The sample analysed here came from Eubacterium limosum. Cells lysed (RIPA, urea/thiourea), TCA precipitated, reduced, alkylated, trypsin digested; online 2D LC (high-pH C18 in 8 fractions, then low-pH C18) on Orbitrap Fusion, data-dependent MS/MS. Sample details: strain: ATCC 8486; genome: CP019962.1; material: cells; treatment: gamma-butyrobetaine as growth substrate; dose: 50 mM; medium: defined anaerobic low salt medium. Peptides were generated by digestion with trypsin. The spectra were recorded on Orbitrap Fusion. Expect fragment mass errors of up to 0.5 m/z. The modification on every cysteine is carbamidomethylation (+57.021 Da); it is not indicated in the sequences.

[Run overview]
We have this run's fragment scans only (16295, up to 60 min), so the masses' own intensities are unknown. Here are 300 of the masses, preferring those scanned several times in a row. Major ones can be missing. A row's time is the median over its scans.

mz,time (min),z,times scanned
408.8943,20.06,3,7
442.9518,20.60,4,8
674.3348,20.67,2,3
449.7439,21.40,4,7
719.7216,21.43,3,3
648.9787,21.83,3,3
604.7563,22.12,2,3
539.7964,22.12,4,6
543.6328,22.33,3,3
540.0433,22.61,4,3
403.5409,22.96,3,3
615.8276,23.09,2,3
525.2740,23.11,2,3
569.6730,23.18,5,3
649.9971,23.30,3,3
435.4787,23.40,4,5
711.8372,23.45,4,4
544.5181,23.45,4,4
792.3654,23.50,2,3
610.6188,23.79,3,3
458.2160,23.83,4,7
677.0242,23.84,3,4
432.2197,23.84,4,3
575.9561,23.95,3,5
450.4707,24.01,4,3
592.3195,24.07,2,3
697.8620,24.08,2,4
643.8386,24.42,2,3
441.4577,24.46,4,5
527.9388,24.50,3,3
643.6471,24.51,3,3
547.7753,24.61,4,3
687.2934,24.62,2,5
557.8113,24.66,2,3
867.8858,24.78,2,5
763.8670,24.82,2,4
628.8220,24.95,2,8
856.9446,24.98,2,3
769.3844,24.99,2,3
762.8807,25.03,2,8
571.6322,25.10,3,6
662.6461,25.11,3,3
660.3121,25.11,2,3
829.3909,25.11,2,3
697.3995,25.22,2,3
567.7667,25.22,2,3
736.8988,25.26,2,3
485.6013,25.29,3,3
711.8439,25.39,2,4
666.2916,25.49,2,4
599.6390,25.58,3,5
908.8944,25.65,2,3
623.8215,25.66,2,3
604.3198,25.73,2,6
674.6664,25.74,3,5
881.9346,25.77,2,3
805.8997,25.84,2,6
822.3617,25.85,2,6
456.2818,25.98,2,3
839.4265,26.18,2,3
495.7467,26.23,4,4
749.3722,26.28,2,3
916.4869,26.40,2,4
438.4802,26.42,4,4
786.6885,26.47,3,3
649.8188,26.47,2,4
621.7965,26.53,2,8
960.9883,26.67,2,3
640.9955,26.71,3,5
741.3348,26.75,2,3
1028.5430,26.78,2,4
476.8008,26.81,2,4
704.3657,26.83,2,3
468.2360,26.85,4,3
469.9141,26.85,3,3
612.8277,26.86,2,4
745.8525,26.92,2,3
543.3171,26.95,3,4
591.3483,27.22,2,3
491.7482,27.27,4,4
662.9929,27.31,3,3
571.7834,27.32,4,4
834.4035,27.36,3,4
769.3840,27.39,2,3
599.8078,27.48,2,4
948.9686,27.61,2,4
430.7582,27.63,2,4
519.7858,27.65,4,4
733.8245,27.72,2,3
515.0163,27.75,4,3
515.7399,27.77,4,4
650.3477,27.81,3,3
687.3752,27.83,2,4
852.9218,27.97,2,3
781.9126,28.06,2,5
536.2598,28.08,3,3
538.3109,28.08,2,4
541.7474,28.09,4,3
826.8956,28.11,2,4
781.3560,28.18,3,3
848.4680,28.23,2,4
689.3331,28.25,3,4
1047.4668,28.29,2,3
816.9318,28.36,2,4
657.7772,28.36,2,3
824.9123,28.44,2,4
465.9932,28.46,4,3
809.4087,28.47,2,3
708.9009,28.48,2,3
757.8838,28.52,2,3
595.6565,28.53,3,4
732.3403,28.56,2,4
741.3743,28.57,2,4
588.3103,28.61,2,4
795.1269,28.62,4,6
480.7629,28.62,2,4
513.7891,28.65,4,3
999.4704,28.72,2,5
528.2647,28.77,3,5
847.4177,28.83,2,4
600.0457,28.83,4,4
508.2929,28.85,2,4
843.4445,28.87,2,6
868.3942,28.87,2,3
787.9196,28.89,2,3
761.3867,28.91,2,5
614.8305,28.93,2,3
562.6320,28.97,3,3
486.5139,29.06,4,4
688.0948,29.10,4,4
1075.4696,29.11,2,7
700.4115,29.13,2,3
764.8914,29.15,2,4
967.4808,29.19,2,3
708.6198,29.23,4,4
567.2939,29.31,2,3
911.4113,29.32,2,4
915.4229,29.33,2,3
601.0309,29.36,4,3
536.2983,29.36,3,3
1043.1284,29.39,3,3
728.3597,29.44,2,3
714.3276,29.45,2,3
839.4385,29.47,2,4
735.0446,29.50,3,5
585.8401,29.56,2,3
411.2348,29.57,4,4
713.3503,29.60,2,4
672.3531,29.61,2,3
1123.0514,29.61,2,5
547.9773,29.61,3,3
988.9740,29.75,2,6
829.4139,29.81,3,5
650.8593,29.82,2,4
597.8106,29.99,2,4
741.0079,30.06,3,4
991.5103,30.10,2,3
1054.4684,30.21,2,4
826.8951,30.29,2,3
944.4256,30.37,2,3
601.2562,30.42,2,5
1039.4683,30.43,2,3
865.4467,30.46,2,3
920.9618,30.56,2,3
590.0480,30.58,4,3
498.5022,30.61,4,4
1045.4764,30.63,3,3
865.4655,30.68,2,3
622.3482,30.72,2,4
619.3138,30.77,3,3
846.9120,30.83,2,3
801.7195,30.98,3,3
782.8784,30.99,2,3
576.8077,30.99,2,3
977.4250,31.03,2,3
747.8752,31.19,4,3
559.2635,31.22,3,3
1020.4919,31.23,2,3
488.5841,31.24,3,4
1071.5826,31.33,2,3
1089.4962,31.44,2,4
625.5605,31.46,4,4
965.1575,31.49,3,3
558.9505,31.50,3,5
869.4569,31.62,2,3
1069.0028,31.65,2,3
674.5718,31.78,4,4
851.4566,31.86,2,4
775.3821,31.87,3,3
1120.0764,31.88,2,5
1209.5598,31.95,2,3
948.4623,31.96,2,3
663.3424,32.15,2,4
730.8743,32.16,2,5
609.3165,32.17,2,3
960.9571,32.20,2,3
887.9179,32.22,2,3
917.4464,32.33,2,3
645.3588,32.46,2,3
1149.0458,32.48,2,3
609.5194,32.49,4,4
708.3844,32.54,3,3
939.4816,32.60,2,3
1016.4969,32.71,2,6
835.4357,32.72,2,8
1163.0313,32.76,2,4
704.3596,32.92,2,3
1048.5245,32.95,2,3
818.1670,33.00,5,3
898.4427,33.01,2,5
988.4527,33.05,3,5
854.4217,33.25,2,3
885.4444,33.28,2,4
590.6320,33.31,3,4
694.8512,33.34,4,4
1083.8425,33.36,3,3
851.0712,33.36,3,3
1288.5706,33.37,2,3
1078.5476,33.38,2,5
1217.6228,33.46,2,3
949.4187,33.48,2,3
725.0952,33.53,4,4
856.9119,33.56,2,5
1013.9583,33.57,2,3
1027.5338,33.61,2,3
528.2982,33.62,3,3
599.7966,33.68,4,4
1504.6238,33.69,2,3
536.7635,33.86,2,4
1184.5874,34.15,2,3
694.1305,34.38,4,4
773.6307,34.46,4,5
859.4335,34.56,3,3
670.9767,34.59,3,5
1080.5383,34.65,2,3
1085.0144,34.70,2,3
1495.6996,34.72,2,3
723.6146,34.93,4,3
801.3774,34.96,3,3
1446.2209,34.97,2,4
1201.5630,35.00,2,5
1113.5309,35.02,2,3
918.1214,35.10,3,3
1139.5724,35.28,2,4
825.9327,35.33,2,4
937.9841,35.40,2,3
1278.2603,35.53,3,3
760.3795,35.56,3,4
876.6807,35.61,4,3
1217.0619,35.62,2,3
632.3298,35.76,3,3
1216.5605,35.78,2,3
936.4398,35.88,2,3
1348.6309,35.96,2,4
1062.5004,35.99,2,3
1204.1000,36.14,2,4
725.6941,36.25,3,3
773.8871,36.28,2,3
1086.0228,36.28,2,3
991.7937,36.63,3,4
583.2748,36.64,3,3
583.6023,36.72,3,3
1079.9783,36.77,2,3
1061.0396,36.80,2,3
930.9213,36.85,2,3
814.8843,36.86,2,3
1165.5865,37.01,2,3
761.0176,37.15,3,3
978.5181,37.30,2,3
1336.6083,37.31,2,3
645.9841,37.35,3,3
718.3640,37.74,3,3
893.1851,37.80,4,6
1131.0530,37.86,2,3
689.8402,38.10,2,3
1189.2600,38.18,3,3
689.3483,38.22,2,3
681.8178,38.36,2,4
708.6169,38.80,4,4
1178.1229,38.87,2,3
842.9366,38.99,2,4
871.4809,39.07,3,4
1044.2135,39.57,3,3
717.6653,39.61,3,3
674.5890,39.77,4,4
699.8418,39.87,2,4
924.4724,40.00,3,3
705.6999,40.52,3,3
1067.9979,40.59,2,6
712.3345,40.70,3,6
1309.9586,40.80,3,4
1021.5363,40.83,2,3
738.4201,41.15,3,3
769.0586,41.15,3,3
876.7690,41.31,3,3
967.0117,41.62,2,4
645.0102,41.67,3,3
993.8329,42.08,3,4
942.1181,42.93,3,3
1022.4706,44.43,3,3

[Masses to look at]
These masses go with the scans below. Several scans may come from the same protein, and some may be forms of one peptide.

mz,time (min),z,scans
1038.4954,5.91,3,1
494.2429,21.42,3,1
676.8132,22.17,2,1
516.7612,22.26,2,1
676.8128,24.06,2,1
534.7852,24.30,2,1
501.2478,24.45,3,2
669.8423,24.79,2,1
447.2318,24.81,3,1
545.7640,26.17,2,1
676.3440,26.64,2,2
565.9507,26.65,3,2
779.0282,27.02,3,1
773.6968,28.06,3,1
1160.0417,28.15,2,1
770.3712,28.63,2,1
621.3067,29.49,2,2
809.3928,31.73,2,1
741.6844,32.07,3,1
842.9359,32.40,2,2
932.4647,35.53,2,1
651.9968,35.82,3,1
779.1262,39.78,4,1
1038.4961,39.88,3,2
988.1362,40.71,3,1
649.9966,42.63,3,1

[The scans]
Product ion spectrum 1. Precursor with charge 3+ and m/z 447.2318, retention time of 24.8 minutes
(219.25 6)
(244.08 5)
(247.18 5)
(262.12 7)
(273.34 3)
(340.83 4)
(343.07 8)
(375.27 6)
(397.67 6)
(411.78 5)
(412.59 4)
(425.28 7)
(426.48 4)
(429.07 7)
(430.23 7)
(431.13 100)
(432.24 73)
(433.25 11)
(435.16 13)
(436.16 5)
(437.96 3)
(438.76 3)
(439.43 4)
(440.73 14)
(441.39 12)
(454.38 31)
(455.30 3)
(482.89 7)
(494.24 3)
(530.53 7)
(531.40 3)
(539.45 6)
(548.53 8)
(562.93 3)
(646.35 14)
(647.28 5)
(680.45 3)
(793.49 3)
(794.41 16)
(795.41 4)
What each peak is: 454.38: b8++, 794.41: b7, 482.89: b9++, 262.12: y2, 375.27: y3, 397.67: b7++, 539.45: b10++, 340.83: b6++, 795.41: b7 13C, 494.24: b4, 680.45: b6
Candidate peptides:
  HNEIADNLGISR via the M+1 peak, confident, 99%

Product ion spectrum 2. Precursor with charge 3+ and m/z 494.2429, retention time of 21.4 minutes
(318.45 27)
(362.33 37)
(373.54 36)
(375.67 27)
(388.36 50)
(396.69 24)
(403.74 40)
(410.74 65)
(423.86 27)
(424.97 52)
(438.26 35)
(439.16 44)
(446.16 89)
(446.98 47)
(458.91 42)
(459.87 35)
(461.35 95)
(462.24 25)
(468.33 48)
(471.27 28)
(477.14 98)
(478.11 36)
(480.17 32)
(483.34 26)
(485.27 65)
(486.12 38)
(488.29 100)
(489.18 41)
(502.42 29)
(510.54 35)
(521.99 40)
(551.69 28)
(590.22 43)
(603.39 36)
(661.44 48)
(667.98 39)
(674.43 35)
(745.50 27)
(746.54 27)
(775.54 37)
What each peak is: 488.29: b4, 461.35: y5, 410.74: b7++, 388.36: y8++, 661.44: y7, 489.18: b4 13C, 667.98: b13++, 362.33: y4, 775.54: y8, 471.27: b4-NH3, 318.45: b5++, 423.86: y9++, 462.24: y5 13C
Candidate peptides:
  KMIDM(ox)ANAEVGSAK, tentative, 60%
  KM(ox)IDMANAEVGSAK, tentative, 40%
The peaks do not settle the modification site.

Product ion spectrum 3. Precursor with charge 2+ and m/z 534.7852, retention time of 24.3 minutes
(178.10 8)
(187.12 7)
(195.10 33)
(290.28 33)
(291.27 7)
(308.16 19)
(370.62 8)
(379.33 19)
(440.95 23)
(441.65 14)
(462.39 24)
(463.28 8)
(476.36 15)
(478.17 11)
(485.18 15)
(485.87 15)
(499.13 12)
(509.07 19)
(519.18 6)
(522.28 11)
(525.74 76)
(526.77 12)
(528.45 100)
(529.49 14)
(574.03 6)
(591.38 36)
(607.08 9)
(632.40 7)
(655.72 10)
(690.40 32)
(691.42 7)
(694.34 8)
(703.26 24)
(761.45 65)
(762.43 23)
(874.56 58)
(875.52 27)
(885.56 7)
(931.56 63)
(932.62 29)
What each peak is: 525.74: p-H2O++, 761.45: y7, 931.56: y9, 874.56: y8, 591.38: y5, 290.28: b3-H2O, 195.10: b2, 690.40: y6, 932.62: y9 13C, 875.52: y8 13C, 462.39: y4, 762.43: y7 13C, 308.16: b3, 379.33: b4, 463.28: y4 13C, 178.10: b2-NH3, 691.42: y6 13C
Candidate peptides:
  HGLAVEGVMR, confident, 99%

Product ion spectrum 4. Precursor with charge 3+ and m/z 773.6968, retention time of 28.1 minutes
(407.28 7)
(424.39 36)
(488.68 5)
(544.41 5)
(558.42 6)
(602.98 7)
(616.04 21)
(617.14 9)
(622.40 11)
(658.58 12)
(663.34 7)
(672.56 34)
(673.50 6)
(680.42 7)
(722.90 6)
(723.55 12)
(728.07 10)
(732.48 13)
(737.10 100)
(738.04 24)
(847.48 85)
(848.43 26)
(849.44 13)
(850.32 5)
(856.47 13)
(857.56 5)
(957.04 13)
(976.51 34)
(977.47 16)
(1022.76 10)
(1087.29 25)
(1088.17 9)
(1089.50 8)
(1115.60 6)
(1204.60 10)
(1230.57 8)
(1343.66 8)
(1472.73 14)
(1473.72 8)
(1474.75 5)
What each peak is: 737.10: b14++, 847.48: y7, 424.39: y7++, 672.56: b13++, 976.51: y8, 848.43: y7 13C, 1087.29: b20++, 616.04: b12++, 977.47: y8 13C, 1472.73: b14, 856.47: b9, 732.48: y12++, 957.04: b18++, 723.55: y12-H2O++, 622.40: y5, 728.07: b14-H2O++, 1022.76: b19++, 1204.60: y10, 1473.72: b14 13C, 1230.57: b12, 1343.66: b13, 1089.50: y9, 407.28: y3, 663.34: b13-H2O++, 602.98: y10++, 558.42: b11++, 1115.60: b11, 488.68: y8++, 857.56: b9 13C
Candidate peptides:
  AVASHGYGICVDIEPQSQMEK, fairly confident, 90%

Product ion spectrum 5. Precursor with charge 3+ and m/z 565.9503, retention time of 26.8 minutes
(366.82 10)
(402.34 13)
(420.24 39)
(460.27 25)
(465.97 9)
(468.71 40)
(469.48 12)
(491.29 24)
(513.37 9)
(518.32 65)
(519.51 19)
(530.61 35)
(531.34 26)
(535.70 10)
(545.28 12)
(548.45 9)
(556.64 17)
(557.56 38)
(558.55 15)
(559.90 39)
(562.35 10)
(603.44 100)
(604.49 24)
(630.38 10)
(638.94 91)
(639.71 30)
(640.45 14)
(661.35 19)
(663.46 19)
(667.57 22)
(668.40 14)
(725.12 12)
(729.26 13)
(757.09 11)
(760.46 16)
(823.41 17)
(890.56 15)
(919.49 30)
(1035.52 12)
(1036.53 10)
What each peak is: 603.44: b10++, 638.94: b11++, 518.32: b8++, 468.71: b7++, 420.24: y4, 559.90: p-H2O+++, 491.29: y5, 667.57: b12++, 661.35: y7, 823.41: b6, 760.46: y8, 725.12: b13++, 1035.52: b8, 545.28: y6-NH3, 562.35: y6
Candidate peptides:
  RYDECVLVVAAGDTK, confident, 99%

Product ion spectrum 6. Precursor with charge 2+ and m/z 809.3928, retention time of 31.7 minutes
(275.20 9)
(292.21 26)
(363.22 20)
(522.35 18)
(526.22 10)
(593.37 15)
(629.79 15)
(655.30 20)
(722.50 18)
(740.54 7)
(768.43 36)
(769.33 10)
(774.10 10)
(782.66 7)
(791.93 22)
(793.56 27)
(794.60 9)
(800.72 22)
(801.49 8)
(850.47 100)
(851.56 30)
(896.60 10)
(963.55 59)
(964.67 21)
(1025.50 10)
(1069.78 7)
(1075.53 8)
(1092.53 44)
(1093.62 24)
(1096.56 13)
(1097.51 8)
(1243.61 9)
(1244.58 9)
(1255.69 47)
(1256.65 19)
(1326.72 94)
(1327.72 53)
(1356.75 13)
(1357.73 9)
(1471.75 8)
What each peak is: 850.47: y8, 1326.72: y12, 963.55: y9, 1327.72: y12 13C, 1255.69: y11, 1092.53: y10, 768.43: b6, 851.56: y8 13C, 793.56: y7, 292.21: b2, 1093.62: y10 13C, 800.72: p-H2O++, 964.67: y9 13C, 655.30: b5, 363.22: b3, 1256.65: y11 13C, 722.50: y6, 522.35: y4, 593.37: y5, 1096.56: b10, 1356.75: b12, 526.22: b4, 769.33: b6 13C, 896.60: b8, 1025.50: b9, 1357.73: b12 13C, 794.60: y7 13C, 275.20: b2-NH3, 1243.61: b11, 1097.51: b10 13C, 1471.75: b13, 1075.53: y10-NH3, 740.54: a6
Candidate peptides:
  YQAYEIGAEAFIDK, confident, 99%

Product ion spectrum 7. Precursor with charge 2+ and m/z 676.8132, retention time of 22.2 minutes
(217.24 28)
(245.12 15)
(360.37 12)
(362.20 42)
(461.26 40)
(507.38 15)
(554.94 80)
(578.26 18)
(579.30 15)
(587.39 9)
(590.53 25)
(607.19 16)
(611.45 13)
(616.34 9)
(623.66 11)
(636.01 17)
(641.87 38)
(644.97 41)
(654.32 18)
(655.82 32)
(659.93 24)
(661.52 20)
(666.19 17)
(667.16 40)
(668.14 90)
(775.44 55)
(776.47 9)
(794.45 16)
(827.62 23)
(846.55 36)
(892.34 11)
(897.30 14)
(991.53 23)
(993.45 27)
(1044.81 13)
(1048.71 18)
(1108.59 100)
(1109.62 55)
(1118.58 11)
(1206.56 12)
What each peak is: 1108.59: y11, 668.14: p-H2O++, 554.94: y11++, 775.44: y8, 1109.62: y11 13C, 362.20: y4, 461.26: y5, 846.55: y9, 217.24: a2, 993.45: y10, 590.53: y6, 991.53: b9, 661.52: y7, 1048.71: b10, 578.26: b5, 507.38: b4, 245.12: b2, 611.45: y12++, 1206.56: b12, 360.37: b3, 892.34: b8, 1118.58: b11-NH3, 776.47: y8 13C
Candidate peptides:
  MIDM(ox)ANAEVGSAK, confident, 99%

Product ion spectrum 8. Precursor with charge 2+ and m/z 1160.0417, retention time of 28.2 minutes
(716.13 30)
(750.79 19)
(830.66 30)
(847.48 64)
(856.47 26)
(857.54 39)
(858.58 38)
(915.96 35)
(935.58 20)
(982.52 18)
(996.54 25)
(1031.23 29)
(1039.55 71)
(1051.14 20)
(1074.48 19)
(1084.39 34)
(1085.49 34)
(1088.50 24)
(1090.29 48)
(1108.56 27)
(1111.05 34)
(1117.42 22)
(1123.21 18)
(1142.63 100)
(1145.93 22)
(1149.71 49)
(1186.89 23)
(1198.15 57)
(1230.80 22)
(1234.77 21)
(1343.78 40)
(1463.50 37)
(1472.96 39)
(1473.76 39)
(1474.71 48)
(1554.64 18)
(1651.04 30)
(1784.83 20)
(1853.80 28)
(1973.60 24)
The same neutral mass as scan 4, in a different charge state and at about the same time. Shared peaks include scan 4's b9, b12, b13, b14 and y7.
What each peak is: 1039.55: y18++, 847.48: y7, 1343.78: b13, 1473.76: b14 13C, 1472.96: b14, 1463.50: y12, 1853.80: y16, 856.47: b9, 1230.80: b12, 1784.83: b17
Candidate peptides:
  AVASHGYGICVDIEPQSQMEK, fairly confident, 90%

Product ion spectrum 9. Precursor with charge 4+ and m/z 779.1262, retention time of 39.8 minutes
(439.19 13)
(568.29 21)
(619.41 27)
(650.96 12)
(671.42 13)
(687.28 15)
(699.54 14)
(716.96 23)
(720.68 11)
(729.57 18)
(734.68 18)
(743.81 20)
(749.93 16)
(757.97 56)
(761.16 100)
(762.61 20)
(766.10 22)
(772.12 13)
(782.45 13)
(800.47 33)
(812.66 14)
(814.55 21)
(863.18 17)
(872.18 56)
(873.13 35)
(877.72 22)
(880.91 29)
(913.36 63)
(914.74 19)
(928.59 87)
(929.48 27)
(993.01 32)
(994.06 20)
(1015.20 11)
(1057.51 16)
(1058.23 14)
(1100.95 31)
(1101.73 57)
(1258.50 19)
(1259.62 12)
What each peak is: 928.59: y17++, 913.36: b8, 757.97: y14++, 872.18: y16++, 800.47: b14++ or b7, 993.01: y18++, 1100.95: y20++, 619.41: y17+++, 814.55: y15++, 568.29: b5-H2O, 1258.50: b11, 734.68: y20+++, 1057.51: y19++, 439.19: b4-H2O, 782.45: b7-H2O, 1259.62: b11 13C
Candidate peptides:
  ELDVEDVISEEIDLNTEAAVNISEHSSR, fairly confident, 90%

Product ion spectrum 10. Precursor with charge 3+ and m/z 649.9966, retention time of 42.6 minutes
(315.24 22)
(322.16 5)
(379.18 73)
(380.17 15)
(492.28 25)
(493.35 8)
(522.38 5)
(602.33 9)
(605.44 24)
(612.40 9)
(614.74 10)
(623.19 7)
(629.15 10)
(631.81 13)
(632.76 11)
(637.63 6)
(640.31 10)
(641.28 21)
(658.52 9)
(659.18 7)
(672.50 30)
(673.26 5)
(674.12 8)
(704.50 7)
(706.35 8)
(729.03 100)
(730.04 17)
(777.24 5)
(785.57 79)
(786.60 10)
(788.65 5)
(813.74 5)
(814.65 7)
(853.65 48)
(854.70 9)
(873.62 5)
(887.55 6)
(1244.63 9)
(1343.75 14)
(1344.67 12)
What each peak is: 729.03: b13++, 785.57: b14++, 379.18: y3, 853.65: y15++, 672.50: b12++, 492.28: y4, 605.44: y5, 641.28: b6-H2O, 380.17: y3 13C, 1343.75: b12, 1344.67: b12 13C, 602.33: b5, 1244.63: b11, 493.35: y4 13C, 674.12: y12++, 704.50: y6, 887.55: b16++, 873.62: b8, 322.16: y2
Candidate peptides:
  LEMDLGDVIEEVILGM(ox)R, confident, 99%

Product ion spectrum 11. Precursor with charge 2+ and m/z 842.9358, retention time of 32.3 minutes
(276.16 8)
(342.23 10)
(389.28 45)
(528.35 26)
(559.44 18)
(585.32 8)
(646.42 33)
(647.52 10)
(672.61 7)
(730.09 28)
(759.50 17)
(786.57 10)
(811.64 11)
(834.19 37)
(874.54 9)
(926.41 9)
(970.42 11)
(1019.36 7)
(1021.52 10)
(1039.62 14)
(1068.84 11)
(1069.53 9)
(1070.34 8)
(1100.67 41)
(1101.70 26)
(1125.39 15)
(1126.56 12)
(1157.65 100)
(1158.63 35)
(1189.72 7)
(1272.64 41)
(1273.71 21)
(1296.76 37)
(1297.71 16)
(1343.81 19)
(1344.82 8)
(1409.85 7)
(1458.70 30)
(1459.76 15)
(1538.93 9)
What each peak is: 1157.65: y11, 389.28: y3, 1100.67: y10, 1272.64: y12, 1296.76: b13, 834.19: p-H2O++, 1158.63: y11 13C, 646.42: y6, 1458.70: y14, 730.09: y14++, 528.35: b5, 1101.70: y10 13C, 1273.71: y12 13C, 1343.81: y13, 559.44: y5, 759.50: y7, 1297.71: b13 13C, 1459.76: y14 13C, 1039.62: b10, 1021.52: b10-H2O, 647.52: y6 13C, 786.57: y15++, 342.23: b3, 926.41: b9, 874.54: y8, 1538.93: b15, 585.32: b6, 276.16: y2, 1344.82: y13 13C, 672.61: y13++, 1409.85: b14
Candidate peptides:
  ILDADGPEDISGILEK, confident, 99%

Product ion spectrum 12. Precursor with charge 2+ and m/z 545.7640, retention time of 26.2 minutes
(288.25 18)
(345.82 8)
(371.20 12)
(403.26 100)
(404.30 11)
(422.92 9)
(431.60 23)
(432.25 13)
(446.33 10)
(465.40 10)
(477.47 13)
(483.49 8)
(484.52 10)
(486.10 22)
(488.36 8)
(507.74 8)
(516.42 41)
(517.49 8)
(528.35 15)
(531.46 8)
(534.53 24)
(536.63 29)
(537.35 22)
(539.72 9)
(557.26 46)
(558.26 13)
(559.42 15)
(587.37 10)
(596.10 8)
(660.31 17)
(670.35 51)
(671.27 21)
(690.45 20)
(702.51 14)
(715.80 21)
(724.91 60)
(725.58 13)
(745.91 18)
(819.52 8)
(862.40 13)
What each peak is: 403.26: y3, 670.35: b6-H2O, 557.26: b5-H2O, 516.42: y4, 671.27: b6-H2O 13C, 288.25: y2, 660.31: a6, 702.51: y6, 558.26: b5-H2O 13C, 862.40: y7, 371.20: b3-H2O, 404.30: y3 13C, 587.37: y5, 517.49: y4 13C
Candidate peptides:
  EVCDAIDLR, confident, 99%

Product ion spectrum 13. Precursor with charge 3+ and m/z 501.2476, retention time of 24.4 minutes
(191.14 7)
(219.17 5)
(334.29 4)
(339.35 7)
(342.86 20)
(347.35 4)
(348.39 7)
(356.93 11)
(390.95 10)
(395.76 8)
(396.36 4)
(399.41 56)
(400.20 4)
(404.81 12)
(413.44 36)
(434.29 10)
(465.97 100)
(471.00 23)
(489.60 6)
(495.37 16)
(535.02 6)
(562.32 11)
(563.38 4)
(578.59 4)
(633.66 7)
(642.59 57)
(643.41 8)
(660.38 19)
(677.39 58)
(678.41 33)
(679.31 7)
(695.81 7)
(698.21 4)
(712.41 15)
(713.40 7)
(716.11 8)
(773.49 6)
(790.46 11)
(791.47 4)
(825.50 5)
What each peak is: 677.39: y6, 642.59: y11++, 413.44: b7++, 471.00: b8++, 660.38: y6-NH3, 495.37: p-H2O+++, 712.41: b6, 790.46: y7, 356.93: b6++, 562.32: y5, 434.29: y4, 395.76: y7++, 716.11: y12++, 713.40: b6 13C, 339.35: y6++, 191.14: a2, 535.02: b9++, 219.17: b2, 825.50: b7, 791.47: y7 13C, 347.35: y3, 334.29: b3, 563.38: y5 13C
Candidate peptides:
  AFDHQLLDQSAEK, confident, 99%

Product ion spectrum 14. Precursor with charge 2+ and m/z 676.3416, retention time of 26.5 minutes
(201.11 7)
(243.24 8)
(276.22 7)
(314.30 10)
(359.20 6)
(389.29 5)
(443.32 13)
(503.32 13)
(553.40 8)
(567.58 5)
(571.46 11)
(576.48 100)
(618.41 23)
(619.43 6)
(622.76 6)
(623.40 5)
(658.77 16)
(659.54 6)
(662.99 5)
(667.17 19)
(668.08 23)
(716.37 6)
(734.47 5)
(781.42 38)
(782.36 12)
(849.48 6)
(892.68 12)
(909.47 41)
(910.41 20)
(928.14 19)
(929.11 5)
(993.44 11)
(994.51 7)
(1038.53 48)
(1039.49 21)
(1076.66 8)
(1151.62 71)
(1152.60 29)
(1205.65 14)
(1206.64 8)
What each peak is: 576.48: y9++, 1151.62: y9, 1038.53: y8, 909.47: y7, 781.42: y6, 1152.60: y9 13C, 618.41: y5, 1039.49: y8 13C, 910.41: y7 13C, 667.17: p-H2O++, 1205.65: b10, 503.32: y4, 443.32: b4, 782.36: y6 13C, 571.46: b5, 314.30: b3, 1206.64: b10 13C, 1076.66: b9, 553.40: b5-H2O, 201.11: b2, 276.22: y2, 619.43: y5 13C, 849.48: b7, 716.37: b6-H2O, 734.47: b6, 567.58: y9-H2O++, 389.29: y3
Candidate peptides:
  TVLEQYDNIEK, confident, 99%

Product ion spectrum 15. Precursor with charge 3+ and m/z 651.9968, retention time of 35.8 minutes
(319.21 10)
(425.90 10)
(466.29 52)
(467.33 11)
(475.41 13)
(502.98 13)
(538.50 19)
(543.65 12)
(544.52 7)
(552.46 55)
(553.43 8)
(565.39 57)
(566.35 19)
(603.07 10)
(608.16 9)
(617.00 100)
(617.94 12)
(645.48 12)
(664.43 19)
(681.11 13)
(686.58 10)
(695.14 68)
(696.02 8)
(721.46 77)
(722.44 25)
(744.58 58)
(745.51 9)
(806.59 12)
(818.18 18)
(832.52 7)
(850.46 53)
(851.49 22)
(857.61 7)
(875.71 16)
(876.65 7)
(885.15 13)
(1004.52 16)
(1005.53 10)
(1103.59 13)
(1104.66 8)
What each peak is: 617.00: b10++, 721.46: y7, 695.14: b12++, 744.58: b13++, 565.39: y5, 552.46: b9++, 850.46: y8, 466.29: y4, 722.44: y7 13C, 851.49: y8 13C, 566.35: y5 13C, 664.43: y6, 818.18: b14++, 875.71: b15++, 1004.52: b8, 885.15: y15++, 1103.59: b9, 502.98: b8++, 475.41: y9++, 645.48: b11++, 467.33: y4 13C, 319.21: y3, 1005.53: b8 13C, 425.90: y8++, 1104.66: b9 13C, 857.61: b7, 832.52: y8-H2O
Candidate peptides:
  IANKWDEFVEGVVFDGK via the M+1 peak, fairly confident, 90%

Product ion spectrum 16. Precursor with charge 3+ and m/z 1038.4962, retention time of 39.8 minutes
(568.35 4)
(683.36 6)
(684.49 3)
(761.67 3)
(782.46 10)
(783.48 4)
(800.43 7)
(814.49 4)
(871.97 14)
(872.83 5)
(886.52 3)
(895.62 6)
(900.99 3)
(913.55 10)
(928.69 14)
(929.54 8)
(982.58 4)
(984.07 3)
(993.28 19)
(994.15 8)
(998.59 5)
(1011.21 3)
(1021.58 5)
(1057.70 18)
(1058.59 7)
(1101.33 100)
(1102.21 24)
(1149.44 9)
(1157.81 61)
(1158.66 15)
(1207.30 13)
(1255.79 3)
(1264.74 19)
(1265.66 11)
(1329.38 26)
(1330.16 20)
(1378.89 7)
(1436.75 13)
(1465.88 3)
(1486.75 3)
The same neutral mass as scan 9, at another charge and at about the same time. Recurring here: that scan's b8, y15++, y16++, y17++, y18++, y19++ and y20++.
What each peak is: 1101.33: y20++, 1157.81: y21++, 1329.38: y24++, 993.28: y18++, 1264.74: y23++, 1057.70: y19++, 928.69: y17++, 871.97: y16++, 1207.30: y22++, 913.55: b8, 782.46: b7-H2O, 1378.89: y25++, 683.36: b6-H2O, 895.62: b8-H2O, 814.49: y15++, 783.48: b7-H2O 13C, 568.35: b5-H2O, 982.58: b9-H2O, 1486.75: b13, 684.49: b6-H2O 13C, 984.07: y18-H2O++, 1255.79: y23-H2O++
Candidate peptides:
  ELDVEDVISEEIDLNTEAAVNISEHSSR, fairly confident, 90%

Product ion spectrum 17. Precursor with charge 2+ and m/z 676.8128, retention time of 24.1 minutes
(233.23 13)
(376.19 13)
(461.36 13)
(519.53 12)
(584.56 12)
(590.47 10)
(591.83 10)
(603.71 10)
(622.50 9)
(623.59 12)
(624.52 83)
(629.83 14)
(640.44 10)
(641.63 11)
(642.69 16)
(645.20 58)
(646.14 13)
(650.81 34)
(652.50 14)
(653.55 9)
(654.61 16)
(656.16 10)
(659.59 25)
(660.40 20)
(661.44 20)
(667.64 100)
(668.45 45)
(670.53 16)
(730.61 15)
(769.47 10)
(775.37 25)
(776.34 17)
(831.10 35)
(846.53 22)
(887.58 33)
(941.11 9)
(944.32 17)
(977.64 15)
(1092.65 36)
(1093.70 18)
Same precursor as scan 7, but 2 min later. A modification may sit on another residue here, which would move the fragments between the two sites. Recurring here: that scan's y5, y6, y7, y8 and y9.
What each peak is: 667.64: p-H2O++, 1092.65: y11, 775.37: y8, 846.53: y9, 661.44: y7, 1093.70: y11 13C, 977.64: y10, 461.36: y5, 376.19: b3, 233.23: a2, 590.47: y6
Candidate peptides:
  M(ox)IDMANAEVGSAK, confident, 99%

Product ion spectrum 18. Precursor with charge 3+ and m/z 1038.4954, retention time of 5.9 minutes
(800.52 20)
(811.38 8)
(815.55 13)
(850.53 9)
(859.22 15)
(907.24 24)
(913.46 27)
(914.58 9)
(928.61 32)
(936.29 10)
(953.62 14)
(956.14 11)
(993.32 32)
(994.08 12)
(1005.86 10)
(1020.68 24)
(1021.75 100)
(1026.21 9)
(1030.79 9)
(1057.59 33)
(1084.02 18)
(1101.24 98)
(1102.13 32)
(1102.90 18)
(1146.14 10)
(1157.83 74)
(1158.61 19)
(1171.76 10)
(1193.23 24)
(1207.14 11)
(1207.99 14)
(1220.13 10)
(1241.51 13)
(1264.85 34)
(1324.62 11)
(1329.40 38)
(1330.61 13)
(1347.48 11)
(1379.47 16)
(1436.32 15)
Same precursor as scan 16, but 34 min earlier. Shared peaks include that scan's b8, y17++, y18++, y19++, y20++, y21++, y23++ and y24++.
What each peak is: 1101.24: y20++, 1157.83: y21++, 1329.40: y24++, 1264.85: y23++, 1057.59: y19++, 993.32: y18++, 928.61: y17++, 913.46: b8, 800.52: b7 or b14++, 1436.32: y26++, 815.55: y7, 914.58: b8 13C
Candidate peptides:
  ELDVEDVISEEIDLNTEAAVNISEHSSR, fairly confident, 90%

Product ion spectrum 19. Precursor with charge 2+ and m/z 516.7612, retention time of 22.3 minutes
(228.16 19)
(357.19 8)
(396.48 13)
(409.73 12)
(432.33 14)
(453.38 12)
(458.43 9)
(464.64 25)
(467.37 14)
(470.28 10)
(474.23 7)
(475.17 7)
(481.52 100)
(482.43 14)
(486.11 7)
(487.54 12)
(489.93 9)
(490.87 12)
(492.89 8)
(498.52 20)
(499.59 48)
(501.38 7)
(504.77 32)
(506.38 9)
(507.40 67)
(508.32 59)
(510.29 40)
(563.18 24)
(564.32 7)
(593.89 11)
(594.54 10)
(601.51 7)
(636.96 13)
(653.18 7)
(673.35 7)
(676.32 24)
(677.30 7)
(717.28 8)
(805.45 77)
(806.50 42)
What each peak is: 805.45: y6, 507.40: p-H2O++, 806.50: y6 13C, 563.18: y4, 676.32: y5, 228.16: b2, 467.37: y7++, 432.33: y3, 470.28: b4, 458.43: y7-H2O++, 357.19: b3, 564.32: y4 13C, 677.30: y5 13C, 601.51: b5
Candidate peptides:
  VQEIMQER, confident, 99%

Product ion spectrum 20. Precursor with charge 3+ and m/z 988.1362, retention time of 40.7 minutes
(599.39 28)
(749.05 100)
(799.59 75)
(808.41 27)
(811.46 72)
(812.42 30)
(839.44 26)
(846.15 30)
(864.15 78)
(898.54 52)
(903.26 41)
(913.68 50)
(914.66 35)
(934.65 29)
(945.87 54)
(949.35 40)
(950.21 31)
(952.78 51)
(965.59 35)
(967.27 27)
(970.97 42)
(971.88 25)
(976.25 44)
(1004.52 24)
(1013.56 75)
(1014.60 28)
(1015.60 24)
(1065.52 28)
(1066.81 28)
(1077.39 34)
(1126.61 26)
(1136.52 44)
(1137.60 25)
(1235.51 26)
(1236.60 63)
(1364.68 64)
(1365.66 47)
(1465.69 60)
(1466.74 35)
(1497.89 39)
What each peak is: no assignments
Candidate peptides: unknown

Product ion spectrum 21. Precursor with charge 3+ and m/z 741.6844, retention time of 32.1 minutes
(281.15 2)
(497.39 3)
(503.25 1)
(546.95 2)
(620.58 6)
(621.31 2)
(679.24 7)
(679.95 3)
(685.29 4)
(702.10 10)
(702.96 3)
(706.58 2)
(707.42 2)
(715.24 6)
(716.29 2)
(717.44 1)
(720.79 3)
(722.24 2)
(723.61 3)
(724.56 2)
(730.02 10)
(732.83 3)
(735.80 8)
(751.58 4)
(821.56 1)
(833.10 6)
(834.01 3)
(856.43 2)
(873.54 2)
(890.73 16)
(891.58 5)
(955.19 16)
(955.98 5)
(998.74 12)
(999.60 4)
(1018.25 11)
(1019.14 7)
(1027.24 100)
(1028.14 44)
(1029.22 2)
What each peak is: 1027.24: y17++, 955.19: y15++, 890.73: y14++ or b15++, 998.74: y16++, 1018.25: y17-H2O++, 702.10: y11++, 735.80: p-H2O+++, 833.10: y13++, 620.58: y10++, 497.39: y8++, 722.24: b7, 856.43: y7
Candidate peptides:
  GIGSEDYVYFVHSYYAQPK, confident, 99%

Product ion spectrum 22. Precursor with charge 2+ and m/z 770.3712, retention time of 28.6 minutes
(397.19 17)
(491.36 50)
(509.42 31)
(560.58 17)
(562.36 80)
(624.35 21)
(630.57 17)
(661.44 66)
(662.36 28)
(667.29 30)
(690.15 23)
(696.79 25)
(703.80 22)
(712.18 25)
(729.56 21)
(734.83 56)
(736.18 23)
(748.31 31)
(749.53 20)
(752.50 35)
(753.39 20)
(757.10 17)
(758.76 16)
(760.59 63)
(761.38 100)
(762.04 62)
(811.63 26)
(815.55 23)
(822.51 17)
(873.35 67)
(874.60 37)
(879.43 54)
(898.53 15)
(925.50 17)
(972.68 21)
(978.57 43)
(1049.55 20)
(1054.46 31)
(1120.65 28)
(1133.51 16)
Against scan 5, this peptide measures about 156.10 Da lighter. Shared peaks include scan 5's y5, y6, y7 and y8. Shifted by that mass: scan 5's b6 to 667.29 (b5 here), b8 to 879.43 (b7 here).
What each peak is: 761.38: p-H2O++, 562.36: y6, 661.44: y7, 760.59: y8, 879.43: b7, 491.36: y5, 978.57: b8, 667.29: b5, 1120.65: b10, 662.36: y7 13C, 972.68: y10, 1049.55: b9
Candidate peptides:
  YDECVLVVAAGDTK, confident, 99%

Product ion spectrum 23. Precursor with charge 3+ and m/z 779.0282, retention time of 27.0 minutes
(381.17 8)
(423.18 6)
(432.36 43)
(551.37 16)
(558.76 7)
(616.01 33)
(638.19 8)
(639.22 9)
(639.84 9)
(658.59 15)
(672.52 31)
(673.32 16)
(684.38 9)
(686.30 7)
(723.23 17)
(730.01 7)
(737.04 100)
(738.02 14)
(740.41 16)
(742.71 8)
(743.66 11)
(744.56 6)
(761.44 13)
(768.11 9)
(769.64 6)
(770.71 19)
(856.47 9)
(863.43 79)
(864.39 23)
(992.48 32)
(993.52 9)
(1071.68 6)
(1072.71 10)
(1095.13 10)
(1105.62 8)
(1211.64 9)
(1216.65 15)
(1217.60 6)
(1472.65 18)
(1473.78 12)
Against scan 8, the neutral mass is about 15.99 Da heavier. Recurring here: scan 8's b9 and b14. Shifted by that mass: scan 8's y7 to 863.43.
What each peak is: 737.04: b14++, 863.43: y7, 432.36: y7++, 616.01: b12++, 992.48: y8, 672.52: b13++, 864.39: y7 13C, 1472.65: b14, 551.37: y4, 740.41: y12++, 1473.78: b14 13C, 1095.13: b20++, 993.52: y8 13C, 856.47: b9, 638.19: y5, 1105.62: y9, 686.30: b7, 558.76: b11++, 423.18: y3
Candidate peptides:
  AVASHGYGICVDIEPQSQM(ox)EK, confident, 99%

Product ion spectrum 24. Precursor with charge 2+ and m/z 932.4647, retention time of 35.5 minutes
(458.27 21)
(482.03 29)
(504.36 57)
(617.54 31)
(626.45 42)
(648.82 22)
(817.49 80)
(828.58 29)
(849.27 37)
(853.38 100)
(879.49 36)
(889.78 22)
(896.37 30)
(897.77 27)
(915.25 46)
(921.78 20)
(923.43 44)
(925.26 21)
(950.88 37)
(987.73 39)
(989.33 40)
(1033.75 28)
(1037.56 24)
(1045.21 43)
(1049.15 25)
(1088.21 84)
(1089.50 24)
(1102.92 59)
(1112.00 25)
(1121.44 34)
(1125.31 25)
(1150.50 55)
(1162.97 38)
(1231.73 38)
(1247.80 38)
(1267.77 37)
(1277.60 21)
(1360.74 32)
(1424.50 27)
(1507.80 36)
What each peak is: 817.49: y7, 504.36: y4 or b5, 923.43: p-H2O++, 987.73: y9, 1231.73: y11, 1247.80: b12, 1507.80: y13, 1360.74: y12, 617.54: y5
Candidate peptides:
  ADGIFEEDGITVIDEIK, confident, 99%

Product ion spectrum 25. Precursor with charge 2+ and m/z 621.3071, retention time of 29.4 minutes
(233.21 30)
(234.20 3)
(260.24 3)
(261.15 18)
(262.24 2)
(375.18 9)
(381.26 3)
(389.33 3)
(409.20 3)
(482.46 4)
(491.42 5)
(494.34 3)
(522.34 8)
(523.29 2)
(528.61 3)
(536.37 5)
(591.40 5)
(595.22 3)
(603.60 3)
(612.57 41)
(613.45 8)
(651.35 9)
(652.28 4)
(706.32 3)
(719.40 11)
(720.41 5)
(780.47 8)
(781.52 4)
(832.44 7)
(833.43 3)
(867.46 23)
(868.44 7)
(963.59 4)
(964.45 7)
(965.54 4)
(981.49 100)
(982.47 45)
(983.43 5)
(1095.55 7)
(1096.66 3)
What each peak is: 981.49: y8, 612.57: p-H2O++, 233.21: a2, 867.46: y7, 261.15: b2, 651.35: y5, 375.18: b3, 780.47: y6, 868.44: y7 13C, 1095.55: b9, 491.42: y8++, 536.37: y4, 591.40: b5, 781.52: y6 13C, 652.28: y5 13C, 963.59: y8-H2O, 260.24: y2, 706.32: b6, 1096.66: b9 13C, 389.33: y3
Candidate peptides:
  FINSEDFEIK, confident, 99%

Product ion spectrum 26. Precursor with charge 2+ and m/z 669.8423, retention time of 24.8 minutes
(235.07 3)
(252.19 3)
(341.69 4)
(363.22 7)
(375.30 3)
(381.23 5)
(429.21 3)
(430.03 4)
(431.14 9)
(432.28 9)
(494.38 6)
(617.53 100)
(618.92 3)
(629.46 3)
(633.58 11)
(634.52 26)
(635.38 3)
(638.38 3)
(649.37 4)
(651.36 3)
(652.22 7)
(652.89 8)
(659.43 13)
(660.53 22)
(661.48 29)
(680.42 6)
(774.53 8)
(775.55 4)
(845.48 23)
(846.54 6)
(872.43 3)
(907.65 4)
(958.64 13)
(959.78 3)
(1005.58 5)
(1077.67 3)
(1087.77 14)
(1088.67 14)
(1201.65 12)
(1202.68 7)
What each peak is: 845.48: y8, 1087.77: y10, 958.64: y9, 659.43: y6, 1201.65: y11, 432.28: y4, 774.53: y7, 363.22: b3-H2O, 1202.68: y11 13C, 494.38: b4, 846.54: y8 13C, 680.42: b6, 381.23: b3, 907.65: b8, 775.55: y7 13C, 375.30: y3, 959.78: y9 13C, 252.19: b2, 1077.67: b10, 235.07: b2-NH3
Candidate peptides:
  HNEIADNLGISR, confident, 99%

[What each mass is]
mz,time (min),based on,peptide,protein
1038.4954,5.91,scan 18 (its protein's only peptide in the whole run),ELDVEDVISEEIDLNTEAAVNISEHSSR,Uncharacterized protein (A0AAC9W4P6) (rests on one peptide)
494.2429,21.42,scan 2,KMIDM(ox)ANAEVGSAK (site uncertain),Uncharacterized protein (A0A0U2MHS1)
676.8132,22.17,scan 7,MIDM(ox)ANAEVGSAK,Uncharacterized protein (A0A0U2MHS1)
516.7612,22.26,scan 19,VQEIMQER,HDIG domain-containing protein (A0AAC9QV76)
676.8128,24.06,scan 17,M(ox)IDMANAEVGSAK,Uncharacterized protein (A0A0U2MHS1)
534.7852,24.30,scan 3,HGLAVEGVMR,HDIG domain-containing protein (A0AAC9QV76)
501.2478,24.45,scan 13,AFDHQLLDQSAEK,rpsJ
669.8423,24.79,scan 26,HNEIADNLGISR,Stage 0 sporulation protein A homolog (A0AAC9QU50)
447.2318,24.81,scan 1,HNEIADNLGISR via the M+1 peak,Stage 0 sporulation protein A homolog (A0AAC9QU50)
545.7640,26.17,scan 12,EVCDAIDLR,HDIG domain-containing protein (A0AAC9QV76)
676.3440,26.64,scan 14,TVLEQYDNIEK,Stage 0 sporulation protein A homolog (A0AAC9QU50)
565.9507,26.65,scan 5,RYDECVLVVAAGDTK,EBSC protein (A0AAC9QWH2)
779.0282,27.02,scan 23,AVASHGYGICVDIEPQSQM(ox)EK,HDIG domain-containing protein (A0AAC9QV76)
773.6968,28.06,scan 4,AVASHGYGICVDIEPQSQMEK,HDIG domain-containing protein (A0AAC9QV76)
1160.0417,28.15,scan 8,AVASHGYGICVDIEPQSQMEK,HDIG domain-containing protein (A0AAC9QV76)
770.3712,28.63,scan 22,YDECVLVVAAGDTK,EBSC protein (A0AAC9QWH2)
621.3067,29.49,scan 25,FINSEDFEIK,Uncharacterized protein (A0A0U2MHS1)
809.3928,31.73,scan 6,YQAYEIGAEAFIDK,Stage 0 sporulation protein A homolog (A0AAC9QU50)
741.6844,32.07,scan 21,GIGSEDYVYFVHSYYAQPK,hisH
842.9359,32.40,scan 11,ILDADGPEDISGILEK,Uncharacterized protein (A0A0U2MHS1)
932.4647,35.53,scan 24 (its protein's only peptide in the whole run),ADGIFEEDGITVIDEIK,ATP-dependent helicase (A0AAC9W2S0) (rests on one peptide)
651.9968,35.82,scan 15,IANKWDEFVEGVVFDGK via the M+1 peak,Uncharacterized protein (A0AAC9W4Z7)
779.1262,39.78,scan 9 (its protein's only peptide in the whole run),ELDVEDVISEEIDLNTEAAVNISEHSSR,Uncharacterized protein (A0AAC9W4P6) (rests on one peptide)
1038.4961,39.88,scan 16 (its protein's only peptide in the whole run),ELDVEDVISEEIDLNTEAAVNISEHSSR,Uncharacterized protein (A0AAC9W4P6) (rests on one peptide)
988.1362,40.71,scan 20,not assigned,-
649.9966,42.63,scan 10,LEMDLGDVIEEVILGM(ox)R,HDIG domain-containing protein (A0AAC9QV76)

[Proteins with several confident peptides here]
- Scans 1, 6, 14 and 26: 3 peptides of Stage 0 sporulation protein A homolog (B2M23_09620, A0AAC9QU50). These scans cover residues 18-28, 90-103 and 152-163 of its 200 residues.
- Scans 2, 7, 11, 17 and 25: 4 peptides of Uncharacterized protein (B2M23_07925, A0A0U2MHS1). These scans cover residues 16-29, 51-60 and 90-105 of its 136 residues.
- Scans 3, 4, 8, 10, 12, 19 and 23: 5 peptides of HDIG domain-containing protein (B2M23_12530, A0AAC9QV76). These scans cover residues 26-35, 70-77, 86-106 and 163-188 of its 193 residues.
- Scans 5 and 22: 2 peptides of EBSC protein (B2M23_16615, A0AAC9QWH2). These scans cover residues 51-65 of its 157 residues.